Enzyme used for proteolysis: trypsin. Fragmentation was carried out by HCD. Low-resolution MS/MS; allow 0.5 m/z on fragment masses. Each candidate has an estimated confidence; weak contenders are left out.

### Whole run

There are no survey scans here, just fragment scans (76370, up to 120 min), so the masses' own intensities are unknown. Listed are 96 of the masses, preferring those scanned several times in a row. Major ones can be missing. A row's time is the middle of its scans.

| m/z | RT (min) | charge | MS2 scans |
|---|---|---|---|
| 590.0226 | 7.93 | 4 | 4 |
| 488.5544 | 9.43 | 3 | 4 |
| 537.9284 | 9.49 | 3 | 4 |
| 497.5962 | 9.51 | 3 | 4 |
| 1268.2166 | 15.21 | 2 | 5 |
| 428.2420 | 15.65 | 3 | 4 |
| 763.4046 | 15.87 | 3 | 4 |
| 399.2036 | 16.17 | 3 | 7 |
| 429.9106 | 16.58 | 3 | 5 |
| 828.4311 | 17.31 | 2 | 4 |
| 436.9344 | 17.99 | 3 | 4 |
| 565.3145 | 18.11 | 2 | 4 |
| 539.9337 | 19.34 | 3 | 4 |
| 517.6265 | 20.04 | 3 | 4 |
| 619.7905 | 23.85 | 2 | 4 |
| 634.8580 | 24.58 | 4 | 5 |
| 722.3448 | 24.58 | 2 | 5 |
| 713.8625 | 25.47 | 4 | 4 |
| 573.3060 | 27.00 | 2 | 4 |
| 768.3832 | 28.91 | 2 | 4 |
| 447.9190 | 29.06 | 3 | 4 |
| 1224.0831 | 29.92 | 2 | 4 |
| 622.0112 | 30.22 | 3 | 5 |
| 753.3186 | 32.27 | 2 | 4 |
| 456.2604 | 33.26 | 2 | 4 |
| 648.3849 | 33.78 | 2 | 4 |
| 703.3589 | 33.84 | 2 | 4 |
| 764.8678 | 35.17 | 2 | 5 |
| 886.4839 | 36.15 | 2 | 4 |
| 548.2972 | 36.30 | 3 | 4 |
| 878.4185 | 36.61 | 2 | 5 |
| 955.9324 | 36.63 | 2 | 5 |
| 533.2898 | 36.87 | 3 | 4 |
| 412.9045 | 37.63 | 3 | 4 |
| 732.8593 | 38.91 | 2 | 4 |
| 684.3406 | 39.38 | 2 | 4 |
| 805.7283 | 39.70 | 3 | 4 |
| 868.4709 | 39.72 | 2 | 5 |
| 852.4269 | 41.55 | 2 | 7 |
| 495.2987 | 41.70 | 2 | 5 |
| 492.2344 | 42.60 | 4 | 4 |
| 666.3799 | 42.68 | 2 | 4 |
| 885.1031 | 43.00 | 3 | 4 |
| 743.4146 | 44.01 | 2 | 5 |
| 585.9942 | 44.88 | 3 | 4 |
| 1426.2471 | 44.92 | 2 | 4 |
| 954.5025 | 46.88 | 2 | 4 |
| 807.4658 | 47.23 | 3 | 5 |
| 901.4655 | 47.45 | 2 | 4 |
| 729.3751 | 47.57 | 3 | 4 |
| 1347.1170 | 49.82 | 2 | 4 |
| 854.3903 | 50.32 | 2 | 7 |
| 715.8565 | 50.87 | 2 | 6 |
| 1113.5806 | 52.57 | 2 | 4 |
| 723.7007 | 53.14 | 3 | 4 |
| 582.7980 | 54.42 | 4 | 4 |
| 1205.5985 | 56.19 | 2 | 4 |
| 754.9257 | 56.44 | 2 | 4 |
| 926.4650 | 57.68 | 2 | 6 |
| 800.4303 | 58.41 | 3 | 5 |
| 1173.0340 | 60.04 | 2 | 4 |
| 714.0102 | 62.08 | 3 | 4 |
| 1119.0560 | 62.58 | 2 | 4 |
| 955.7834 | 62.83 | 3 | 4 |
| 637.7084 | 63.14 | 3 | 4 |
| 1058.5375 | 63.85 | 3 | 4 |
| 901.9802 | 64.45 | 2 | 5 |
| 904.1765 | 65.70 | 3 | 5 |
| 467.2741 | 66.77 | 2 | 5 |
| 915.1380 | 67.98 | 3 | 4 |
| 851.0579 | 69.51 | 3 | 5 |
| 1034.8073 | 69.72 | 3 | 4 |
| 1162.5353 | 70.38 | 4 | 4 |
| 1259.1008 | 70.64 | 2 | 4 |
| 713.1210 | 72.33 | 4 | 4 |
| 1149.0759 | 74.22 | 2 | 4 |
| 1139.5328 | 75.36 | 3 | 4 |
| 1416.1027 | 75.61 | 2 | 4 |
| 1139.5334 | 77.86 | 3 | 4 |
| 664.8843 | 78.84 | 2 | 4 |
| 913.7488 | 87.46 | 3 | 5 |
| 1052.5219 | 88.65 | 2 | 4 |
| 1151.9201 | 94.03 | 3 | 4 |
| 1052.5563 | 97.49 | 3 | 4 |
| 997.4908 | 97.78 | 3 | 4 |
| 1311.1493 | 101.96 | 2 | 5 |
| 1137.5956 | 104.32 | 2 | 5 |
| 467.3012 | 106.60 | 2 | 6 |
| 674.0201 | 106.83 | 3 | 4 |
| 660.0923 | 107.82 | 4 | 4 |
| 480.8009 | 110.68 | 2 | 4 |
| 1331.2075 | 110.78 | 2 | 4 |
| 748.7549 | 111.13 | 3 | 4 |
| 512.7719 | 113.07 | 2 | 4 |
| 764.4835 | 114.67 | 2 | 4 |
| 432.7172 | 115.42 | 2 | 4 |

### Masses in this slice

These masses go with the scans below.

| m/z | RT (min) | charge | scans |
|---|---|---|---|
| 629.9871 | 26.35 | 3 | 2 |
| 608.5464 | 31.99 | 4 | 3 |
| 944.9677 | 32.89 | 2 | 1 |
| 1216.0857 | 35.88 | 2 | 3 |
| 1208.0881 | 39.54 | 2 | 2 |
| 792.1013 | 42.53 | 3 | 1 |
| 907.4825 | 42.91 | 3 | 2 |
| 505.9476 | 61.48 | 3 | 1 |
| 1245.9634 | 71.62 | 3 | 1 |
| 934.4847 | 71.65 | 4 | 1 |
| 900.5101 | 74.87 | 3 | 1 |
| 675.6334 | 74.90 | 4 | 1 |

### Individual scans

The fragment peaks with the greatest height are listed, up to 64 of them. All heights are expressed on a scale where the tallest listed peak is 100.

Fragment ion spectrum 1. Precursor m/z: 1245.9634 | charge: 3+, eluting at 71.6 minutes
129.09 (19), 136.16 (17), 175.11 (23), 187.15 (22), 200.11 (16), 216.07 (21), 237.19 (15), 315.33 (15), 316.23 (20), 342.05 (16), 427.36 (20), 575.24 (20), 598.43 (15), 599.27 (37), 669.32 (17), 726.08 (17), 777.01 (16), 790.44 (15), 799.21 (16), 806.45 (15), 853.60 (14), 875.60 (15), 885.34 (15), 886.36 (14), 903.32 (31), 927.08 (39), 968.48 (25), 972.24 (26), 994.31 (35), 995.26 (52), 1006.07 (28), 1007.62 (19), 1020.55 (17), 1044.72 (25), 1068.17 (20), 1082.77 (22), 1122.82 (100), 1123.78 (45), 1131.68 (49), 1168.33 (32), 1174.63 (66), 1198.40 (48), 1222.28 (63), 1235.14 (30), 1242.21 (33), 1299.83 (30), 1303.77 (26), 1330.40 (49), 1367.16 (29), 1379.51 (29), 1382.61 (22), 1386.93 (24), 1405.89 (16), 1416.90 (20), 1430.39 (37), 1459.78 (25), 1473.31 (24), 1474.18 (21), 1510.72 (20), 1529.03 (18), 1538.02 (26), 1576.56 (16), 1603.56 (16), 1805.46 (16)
Proposed peptides:
  SQPAFMQSSLSQPSVVLSGTAIHN[Deamidated]FPAVQHQELAK (confidence 0.45)
  SQPAFMQSSLSQ[Deamidated]PSVVLSGTAIHNFPAVQHQELAK (confidence 0.10)
  SQPAFMQSSLSQPSVVLSGTAIHNFPAVQHQ[Deamidated]ELAK (confidence 0.10)
  something unlisted (confidence 0.35)
What each peak is (top candidate):
853.60	y_7
427.36	y_7(2+)
1382.61	y_12
903.32	y_16(2+)
1330.40	y_25(2+)
1386.93	y_26(2+)
1430.39	y_27(2+)
1538.02	y_29(2+)
1603.56	y_30(2+)
216.07	b_2
790.44	b_7
1235.14	b_24(2+)
129.09	y_1-18
200.11	y_2-18
1529.03	y_29-18(2+)
1459.78	b_14-17
1299.83	b_25-18(2+)

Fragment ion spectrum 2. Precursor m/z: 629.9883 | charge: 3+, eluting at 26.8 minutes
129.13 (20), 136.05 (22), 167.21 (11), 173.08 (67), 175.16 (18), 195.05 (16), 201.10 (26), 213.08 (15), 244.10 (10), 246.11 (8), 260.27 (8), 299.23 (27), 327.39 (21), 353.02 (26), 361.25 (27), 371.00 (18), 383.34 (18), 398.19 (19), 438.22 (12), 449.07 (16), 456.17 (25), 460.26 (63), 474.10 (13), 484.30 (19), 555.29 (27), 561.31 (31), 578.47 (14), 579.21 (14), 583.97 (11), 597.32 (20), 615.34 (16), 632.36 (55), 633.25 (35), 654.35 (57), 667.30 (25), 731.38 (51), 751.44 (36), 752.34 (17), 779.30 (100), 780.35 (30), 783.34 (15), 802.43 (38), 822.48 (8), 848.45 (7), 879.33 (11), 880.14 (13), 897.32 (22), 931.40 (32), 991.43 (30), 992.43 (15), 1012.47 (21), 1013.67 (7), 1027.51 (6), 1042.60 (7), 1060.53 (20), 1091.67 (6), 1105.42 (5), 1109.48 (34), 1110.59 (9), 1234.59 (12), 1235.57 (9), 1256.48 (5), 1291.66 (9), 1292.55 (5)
Proposed peptides:
  RIQYAFPDNEGHVSVR (confidence 0.99)
What each peak is:
175.16	y_1
361.25	y_3
460.26	y_4
597.32	y_5
299.23	y_5(2+)
654.35	y_6
783.34	y_7
897.32	y_8
449.07	y_8(2+)
1012.47	y_9
1109.48	y_10
555.29	y_10(2+)
1256.48	y_11
398.19	b_3
561.31	b_4
632.36	b_5
779.30	b_6
991.43	b_8
1105.42	b_9
1234.59	b_10
1291.66	b_11
615.34	b_5-17
129.13	a_1
751.44	a_6
136.05	Y immonium
780.35	b_6 iso1
992.43	b_8 iso1
1110.59	y_10 iso1
1235.57	b_10 iso1
1292.55	b_11 iso1

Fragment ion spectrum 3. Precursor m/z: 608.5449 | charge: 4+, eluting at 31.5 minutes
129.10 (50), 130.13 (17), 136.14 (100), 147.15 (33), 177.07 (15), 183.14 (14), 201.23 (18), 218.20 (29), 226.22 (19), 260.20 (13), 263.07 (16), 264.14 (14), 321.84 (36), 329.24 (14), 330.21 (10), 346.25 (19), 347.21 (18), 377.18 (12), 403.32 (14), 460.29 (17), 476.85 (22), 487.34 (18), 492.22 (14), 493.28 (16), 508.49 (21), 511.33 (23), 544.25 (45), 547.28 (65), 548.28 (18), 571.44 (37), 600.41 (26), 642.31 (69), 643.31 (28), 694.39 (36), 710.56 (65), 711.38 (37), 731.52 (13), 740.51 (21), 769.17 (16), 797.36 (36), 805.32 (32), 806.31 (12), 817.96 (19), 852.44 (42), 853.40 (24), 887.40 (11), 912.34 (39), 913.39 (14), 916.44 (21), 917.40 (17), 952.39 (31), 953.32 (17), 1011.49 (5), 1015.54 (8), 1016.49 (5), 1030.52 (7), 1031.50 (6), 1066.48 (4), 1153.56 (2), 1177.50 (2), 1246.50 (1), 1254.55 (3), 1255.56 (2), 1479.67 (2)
Proposed peptides:
  GRPVTMYM[Oxidation]PKDQVDSYSLEAK (confidence 0.99)
What each peak is:
147.15	y_1
218.20	y_2
460.29	y_4
547.28	y_5
797.36	y_7
912.34	y_8
1254.55	y_11
1479.67	y_13
740.51	y_13(2+)
511.33	b_5
642.31	b_6
321.84	b_6(2+)
805.32	b_7
403.32	b_7(2+)
952.39	b_8
476.85	b_8(2+)
1177.50	b_10
817.96	b_14(2+)
129.10	y_1-18
201.23	y_2-17
329.24	y_3-18
731.52	y_13-18(2+)
493.28	b_5-18
852.44	b_15-18(2+)
710.56	y_6 or b_12(2+)
136.14	Y immonium
548.28	y_5 iso1
643.31	b_6 iso1
806.31	b_7 iso1
913.39	y_8 iso1
953.32	b_8 iso1
1255.56	y_11 iso1

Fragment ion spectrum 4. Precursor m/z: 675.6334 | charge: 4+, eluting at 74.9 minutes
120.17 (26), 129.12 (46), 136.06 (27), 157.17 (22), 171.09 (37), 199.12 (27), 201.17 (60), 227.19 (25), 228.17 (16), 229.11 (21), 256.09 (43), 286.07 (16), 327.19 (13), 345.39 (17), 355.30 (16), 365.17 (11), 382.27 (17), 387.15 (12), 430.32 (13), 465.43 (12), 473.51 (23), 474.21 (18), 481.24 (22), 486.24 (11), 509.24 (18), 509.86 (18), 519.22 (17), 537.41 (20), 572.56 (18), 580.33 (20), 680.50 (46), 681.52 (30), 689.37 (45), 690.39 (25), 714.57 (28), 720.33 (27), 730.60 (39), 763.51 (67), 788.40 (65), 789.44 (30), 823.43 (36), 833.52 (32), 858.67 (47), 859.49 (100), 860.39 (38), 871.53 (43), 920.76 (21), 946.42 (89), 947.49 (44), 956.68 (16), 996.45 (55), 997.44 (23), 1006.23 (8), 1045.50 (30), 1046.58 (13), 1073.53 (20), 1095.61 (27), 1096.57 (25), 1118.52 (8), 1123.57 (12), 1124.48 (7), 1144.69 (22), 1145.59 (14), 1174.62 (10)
Proposed peptides:
  KYINIGVAVDTPNGLVVPVFKDVNK (confidence 0.99)
What each peak is:
946.42	y_8
1045.50	y_9
1144.69	y_10
763.51	y_14(2+)
509.24	y_14(3+)
871.53	y_16(2+)
956.68	y_18(2+)
1006.23	y_19(2+)
519.22	b_4
689.37	b_6
345.39	b_6(2+)
788.40	b_7
859.49	b_8
430.32	b_8(2+)
1073.53	b_10
537.41	b_10(2+)
1174.62	b_11
129.12	y_1-18
387.15	b_3-18
120.17	F immonium
136.06	Y immonium
690.39	b_6 iso1
789.44	b_7 iso1
860.39	b_8 iso1
947.49	y_8 iso1
1046.58	y_9 iso1
1145.59	y_10 iso1

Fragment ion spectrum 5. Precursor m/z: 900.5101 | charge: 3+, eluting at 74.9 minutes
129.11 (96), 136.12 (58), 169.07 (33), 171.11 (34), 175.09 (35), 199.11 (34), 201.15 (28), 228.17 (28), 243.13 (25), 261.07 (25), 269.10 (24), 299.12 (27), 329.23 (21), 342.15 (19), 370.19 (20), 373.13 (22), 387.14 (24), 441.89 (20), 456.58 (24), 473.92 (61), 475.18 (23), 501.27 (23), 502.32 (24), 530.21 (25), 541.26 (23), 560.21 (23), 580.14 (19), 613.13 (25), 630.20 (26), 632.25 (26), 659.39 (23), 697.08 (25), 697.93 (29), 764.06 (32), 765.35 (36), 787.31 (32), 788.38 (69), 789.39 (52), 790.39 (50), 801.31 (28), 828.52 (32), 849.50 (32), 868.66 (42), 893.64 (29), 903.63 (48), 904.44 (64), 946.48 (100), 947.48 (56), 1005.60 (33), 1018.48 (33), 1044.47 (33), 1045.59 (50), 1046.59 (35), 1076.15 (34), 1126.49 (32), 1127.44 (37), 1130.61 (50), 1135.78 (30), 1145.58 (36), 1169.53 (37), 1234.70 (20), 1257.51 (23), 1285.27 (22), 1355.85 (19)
Same neutral mass as scan 4, at another charge and at about the same time. Shared peaks include that scan's b_7, y_8 and y_9.
Proposed peptides:
  KYINIGVAVDTPNGLVVPVFKDVNK (confidence 0.90)
What each peak is:
261.07	y_2
475.18	y_4
849.50	y_7
946.48	y_8
473.92	y_8(2+)
1045.59	y_9
1257.51	y_11
632.25	b_5
788.38	b_7
129.11	y_1-18
243.13	y_2-18
342.15	y_3-18
387.14	b_3-18
501.27	b_4-18
502.32	b_4-17
136.12	Y immonium
947.48	y_8 iso1
1046.59	y_9 iso1

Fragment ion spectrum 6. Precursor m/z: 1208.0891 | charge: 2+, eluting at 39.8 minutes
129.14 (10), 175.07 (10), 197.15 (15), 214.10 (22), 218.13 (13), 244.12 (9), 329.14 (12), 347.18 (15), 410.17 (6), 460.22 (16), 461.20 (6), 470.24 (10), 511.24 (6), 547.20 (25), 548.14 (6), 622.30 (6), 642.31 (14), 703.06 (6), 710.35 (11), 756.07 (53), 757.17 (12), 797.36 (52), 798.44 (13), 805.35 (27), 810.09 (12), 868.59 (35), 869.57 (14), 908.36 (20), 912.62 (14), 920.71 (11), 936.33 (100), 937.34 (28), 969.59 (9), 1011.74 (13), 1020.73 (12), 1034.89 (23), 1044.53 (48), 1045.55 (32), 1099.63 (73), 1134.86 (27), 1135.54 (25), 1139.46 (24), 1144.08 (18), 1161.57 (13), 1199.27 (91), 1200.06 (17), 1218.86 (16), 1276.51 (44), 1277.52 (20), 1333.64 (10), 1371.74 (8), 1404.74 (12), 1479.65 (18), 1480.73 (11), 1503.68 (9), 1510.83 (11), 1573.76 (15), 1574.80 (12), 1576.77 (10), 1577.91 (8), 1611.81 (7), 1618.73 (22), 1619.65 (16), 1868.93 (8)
Relative to scan 3, this peptide measures about 15.99 Da lighter. Shared peaks include that scan's b_5, b_6, b_7, y_2, y_4, y_5, y_7 and y_13. Shifted by that mass, divided by the ion's charge: scan 3's b_8 to 936.33, b_10 to 1161.57, b_14(2+) to 810.09.
Proposed peptides:
  GRPVTMYMPKDQVDSYSLEAK (confidence 0.99)
What each peak is:
218.13	y_2
347.18	y_3
460.22	y_4
547.20	y_5
710.35	y_6
797.36	y_7
1139.46	y_10
1479.65	y_13
214.10	b_2
410.17	b_4
511.24	b_5
642.31	b_6
805.35	b_7
936.33	b_8
1161.57	b_10
1276.51	b_11
1404.74	b_12
703.06	b_12(2+)
1503.68	b_13
1618.73	b_14
810.09	b_14(2+)
1868.93	b_16
1034.89	b_18(2+)
1099.63	b_19(2+)
329.14	y_3-18
197.15	b_2-17
908.36	a_8
1199.27	prec-18(2+)
461.20	y_4 iso1
548.14	y_5 iso1
798.44	y_7 iso1
937.34	b_8 iso1
1277.52	b_11 iso1
1480.73	y_13 iso1
1619.65	b_14 iso1

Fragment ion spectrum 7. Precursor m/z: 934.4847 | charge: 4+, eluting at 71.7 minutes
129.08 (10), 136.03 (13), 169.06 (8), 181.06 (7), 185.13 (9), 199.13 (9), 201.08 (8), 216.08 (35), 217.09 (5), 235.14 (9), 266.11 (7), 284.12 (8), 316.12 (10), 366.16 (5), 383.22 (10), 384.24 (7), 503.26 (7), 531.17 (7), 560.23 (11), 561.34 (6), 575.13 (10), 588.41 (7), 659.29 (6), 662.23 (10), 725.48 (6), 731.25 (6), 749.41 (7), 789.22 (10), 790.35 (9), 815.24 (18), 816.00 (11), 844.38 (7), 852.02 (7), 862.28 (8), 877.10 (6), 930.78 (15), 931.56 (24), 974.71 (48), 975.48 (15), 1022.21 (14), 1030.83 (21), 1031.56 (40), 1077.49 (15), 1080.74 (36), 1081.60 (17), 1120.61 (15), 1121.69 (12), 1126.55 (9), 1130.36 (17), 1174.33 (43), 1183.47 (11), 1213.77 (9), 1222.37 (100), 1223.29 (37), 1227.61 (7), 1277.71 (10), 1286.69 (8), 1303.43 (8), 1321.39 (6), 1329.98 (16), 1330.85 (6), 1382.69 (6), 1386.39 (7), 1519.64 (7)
Proposed peptides:
  SQPAFMQSSLSQPSVVLSGTAIHNFPAVQHQELAK (confidence 0.90)
What each peak is:
588.41	y_5
725.48	y_6
1120.61	y_10
930.78	y_17(2+)
974.71	y_18(2+)
1030.83	y_19(2+)
1080.74	y_20(2+)
1130.36	y_21(2+)
1222.37	y_23(2+)
815.24	y_23(3+)
1329.98	y_25(2+)
1386.39	y_26(2+)
216.08	b_2
531.17	b_5
662.23	b_6
1077.49	b_10
129.08	y_1-18
201.08	y_2-17
1022.21	y_19-18(2+)
199.13	b_2-17
366.16	b_4-18
1121.69	y_10 iso1

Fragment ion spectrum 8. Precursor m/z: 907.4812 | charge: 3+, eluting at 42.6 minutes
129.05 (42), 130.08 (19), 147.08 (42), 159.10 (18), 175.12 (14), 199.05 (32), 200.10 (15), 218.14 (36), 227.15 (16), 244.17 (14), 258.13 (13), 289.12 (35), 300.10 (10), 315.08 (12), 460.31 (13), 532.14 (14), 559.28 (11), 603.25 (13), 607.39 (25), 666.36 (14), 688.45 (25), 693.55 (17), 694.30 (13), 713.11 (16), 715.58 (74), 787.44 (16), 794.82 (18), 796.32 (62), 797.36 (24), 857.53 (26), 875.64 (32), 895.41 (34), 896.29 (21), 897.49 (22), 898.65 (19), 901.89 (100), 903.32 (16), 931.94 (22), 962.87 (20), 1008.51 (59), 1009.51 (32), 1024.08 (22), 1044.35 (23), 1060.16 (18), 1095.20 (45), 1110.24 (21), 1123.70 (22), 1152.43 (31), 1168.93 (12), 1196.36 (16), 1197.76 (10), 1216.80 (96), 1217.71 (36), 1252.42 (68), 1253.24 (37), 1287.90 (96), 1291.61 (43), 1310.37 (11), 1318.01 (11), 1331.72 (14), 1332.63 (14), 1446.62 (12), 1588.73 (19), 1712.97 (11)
Proposed peptides:
  RIVQSPDVIPADSEAGRAALAAGGEAAK (confidence 0.99)
What each peak is:
147.08	y_1
218.14	y_2
289.12	y_3
532.14	y_6
603.25	y_7
787.44	y_9
607.39	y_14(2+)
715.58	y_16(2+)
962.87	y_21(2+)
713.11	y_23(3+)
796.32	b_7
895.41	b_8
1008.51	b_9
1291.61	b_12
931.94	b_18(2+)
1024.08	b_20(2+)
1095.20	b_22(2+)
1123.70	b_23(2+)
1152.43	b_24(2+)
1216.80	b_25(2+)
1252.42	b_26(2+)
1287.90	b_27(2+)
129.05	a_1 or y_1-18
797.36	b_7 iso1
896.29	b_8 iso1
1009.51	b_9 iso1

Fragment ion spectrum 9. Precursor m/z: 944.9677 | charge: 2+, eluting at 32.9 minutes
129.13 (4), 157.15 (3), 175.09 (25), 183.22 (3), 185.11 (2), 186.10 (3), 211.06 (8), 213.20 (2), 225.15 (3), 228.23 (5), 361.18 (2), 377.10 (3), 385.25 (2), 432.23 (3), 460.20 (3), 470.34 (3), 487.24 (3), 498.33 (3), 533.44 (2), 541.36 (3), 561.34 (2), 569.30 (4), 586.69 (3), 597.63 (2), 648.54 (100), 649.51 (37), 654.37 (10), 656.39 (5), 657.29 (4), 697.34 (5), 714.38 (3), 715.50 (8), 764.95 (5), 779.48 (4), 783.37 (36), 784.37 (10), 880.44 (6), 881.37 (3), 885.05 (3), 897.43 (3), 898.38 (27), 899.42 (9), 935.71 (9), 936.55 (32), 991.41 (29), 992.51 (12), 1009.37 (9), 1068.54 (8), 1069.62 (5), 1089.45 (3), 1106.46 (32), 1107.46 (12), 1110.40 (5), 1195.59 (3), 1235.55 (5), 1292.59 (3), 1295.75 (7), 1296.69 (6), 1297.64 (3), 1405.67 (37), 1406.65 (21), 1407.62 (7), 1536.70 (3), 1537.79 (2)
Relative to scan 2, the neutral mass is about 0.98 Da heavier. Shared peaks include that scan's b_4, b_6, b_8, y_1, y_3, y_4, y_6 and y_7.
Proposed peptides:
  RIQYAFPDN[Deamidated]EGHVSVR (confidence 0.99)
What each peak is:
175.09	y_1
361.18	y_3
460.20	y_4
654.37	y_6
783.37	y_7
898.38	y_8
1110.40	y_10
561.34	b_4
779.48	b_6
991.41	b_8
1106.46	b_9
1235.55	b_10
1292.59	b_11
157.15	y_1-18
880.44	y_8-18
1089.45	b_9-17
129.13	a_1
935.71	prec-18(2+)
784.37	y_7 iso1
899.42	y_8 iso1
992.51	b_8 iso1
1107.46	b_9 iso1

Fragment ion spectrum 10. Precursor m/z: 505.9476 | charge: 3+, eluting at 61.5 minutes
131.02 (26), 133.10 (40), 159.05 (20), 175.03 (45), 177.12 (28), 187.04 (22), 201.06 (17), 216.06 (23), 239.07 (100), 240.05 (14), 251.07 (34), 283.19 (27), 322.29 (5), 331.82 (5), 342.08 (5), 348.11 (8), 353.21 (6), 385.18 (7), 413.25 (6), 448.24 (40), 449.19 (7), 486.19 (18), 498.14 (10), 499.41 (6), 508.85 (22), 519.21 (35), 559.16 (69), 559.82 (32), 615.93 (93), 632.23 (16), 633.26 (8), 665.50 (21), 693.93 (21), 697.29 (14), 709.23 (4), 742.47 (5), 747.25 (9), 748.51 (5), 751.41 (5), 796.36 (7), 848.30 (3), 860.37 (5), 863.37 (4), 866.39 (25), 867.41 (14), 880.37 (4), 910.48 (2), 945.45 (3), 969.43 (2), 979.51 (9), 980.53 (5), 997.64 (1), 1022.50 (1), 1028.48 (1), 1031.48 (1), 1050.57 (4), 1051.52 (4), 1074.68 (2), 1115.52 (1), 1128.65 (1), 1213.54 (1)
Proposed peptides:
  EGVLTRIDLAWSR (confidence 0.99)
What each peak is:
175.03	y_1
448.24	y_3
519.21	y_4
632.23	y_5
747.25	y_6
860.37	y_7
508.85	y_8(2+)
559.16	y_9(2+)
615.93	y_10(2+)
665.50	y_11(2+)
693.93	y_12(2+)
187.04	b_2
385.18	b_7(2+)
499.41	b_9(2+)
751.41	b_7-18
866.39	b_8-18
979.51	b_9-18
1050.57	b_10-18
1051.52	b_10-17
159.05	W immonium
449.19	y_3 iso1
633.26	y_5 iso1
867.41	b_8-18 iso1

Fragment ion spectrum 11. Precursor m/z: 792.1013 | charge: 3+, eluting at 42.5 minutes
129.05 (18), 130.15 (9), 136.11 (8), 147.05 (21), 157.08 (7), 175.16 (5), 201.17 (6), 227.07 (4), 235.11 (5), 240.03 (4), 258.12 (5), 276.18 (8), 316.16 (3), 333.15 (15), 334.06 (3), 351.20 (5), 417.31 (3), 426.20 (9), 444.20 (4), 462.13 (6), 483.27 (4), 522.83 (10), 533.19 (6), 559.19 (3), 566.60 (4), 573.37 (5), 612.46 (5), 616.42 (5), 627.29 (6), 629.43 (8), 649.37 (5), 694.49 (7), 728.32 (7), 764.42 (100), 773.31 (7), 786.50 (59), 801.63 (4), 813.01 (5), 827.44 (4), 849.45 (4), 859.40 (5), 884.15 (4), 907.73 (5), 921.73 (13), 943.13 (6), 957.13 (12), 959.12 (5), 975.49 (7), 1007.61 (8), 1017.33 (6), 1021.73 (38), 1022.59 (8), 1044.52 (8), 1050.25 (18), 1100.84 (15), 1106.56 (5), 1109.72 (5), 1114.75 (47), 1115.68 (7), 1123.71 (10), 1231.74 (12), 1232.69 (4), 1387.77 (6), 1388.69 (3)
Proposed peptides:
  RVAVFQASQGVTALRSGLAEGEK (confidence 0.99)
What each peak is:
147.05	y_1
276.18	y_2
333.15	y_3
462.13	y_4
533.19	y_5
1231.74	y_12
616.42	y_12(2+)
1387.77	y_14
694.49	y_14(2+)
1109.72	y_22(2+)
426.20	b_4
573.37	b_5
351.20	b_6(2+)
859.40	b_8
1044.52	b_10
522.83	b_10(2+)
921.73	b_18(2+)
957.13	b_19(2+)
1021.73	b_20(2+)
1050.25	b_21(2+)
1114.75	b_22(2+)
258.12	y_2-18
316.16	y_3-17
773.31	y_8-17
1100.84	y_22-18(2+)
649.37	b_13-18(2+)
827.44	b_16-18(2+)
129.05	a_1 or y_1-18
786.50	prec-18(3+)
1232.69	y_12 iso1
1388.69	y_14 iso1

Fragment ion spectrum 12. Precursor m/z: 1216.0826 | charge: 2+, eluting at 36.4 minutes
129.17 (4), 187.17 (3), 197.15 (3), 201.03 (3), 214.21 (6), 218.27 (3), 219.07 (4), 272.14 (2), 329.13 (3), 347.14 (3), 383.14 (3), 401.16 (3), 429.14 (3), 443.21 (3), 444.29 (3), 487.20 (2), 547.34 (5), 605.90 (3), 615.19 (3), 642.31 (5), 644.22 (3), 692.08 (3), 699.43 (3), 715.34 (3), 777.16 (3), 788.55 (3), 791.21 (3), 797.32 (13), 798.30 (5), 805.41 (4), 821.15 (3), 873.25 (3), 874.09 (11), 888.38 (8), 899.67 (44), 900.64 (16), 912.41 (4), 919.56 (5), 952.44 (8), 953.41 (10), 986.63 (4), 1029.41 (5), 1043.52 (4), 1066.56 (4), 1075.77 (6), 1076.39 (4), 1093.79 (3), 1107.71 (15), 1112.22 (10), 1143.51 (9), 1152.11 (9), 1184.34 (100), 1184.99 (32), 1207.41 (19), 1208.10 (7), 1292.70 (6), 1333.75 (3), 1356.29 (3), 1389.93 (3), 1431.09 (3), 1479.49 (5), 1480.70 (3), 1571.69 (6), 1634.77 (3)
The same neutral mass as scan 3, at another charge, but 5 min later. The peaks in common include scan 3's b_6, b_7, b_8, y_2, y_5, y_7 and y_8.
Proposed peptides:
  GRPVTMYM[Oxidation]PKDQVDSYSLEAK (confidence 0.95)
What each peak is:
218.27	y_2
347.14	y_3
547.34	y_5
797.32	y_7
912.41	y_8
214.21	b_2
642.31	b_6
805.41	b_7
952.44	b_8
1292.70	b_11
1634.77	b_14
1107.71	b_19(2+)
1143.51	b_20(2+)
129.17	y_1-18
329.13	y_3-18
443.21	y_4-17
197.15	b_2-17
788.55	b_7-17
1207.41	prec-18(2+)
798.30	y_7 iso1

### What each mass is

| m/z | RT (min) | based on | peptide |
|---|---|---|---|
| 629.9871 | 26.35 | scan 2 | RIQYAFPDNEGHVSVR |
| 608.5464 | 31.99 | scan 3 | GRPVTMYM[Oxidation]PKDQVDSYSLEAK |
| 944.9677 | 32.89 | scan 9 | RIQYAFPDN[Deamidated]EGHVSVR |
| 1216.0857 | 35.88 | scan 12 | GRPVTMYM[Oxidation]PKDQVDSYSLEAK |
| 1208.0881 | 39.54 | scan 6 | GRPVTMYMPKDQVDSYSLEAK |
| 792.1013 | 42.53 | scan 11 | RVAVFQASQGVTALRSGLAEGEK |
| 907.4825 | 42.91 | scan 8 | RIVQSPDVIPADSEAGRAALAAGGEAAK |
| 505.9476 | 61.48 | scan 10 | EGVLTRIDLAWSR |
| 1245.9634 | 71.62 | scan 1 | SQPAFMQSSLSQPSVVLSGTAIHN[Deamidated]FPAVQHQELAK (only a guess) |
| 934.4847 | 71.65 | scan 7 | SQPAFMQSSLSQPSVVLSGTAIHNFPAVQHQELAK |
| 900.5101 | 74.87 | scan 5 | KYINIGVAVDTPNGLVVPVFKDVNK |
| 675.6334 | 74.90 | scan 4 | KYINIGVAVDTPNGLVVPVFKDVNK |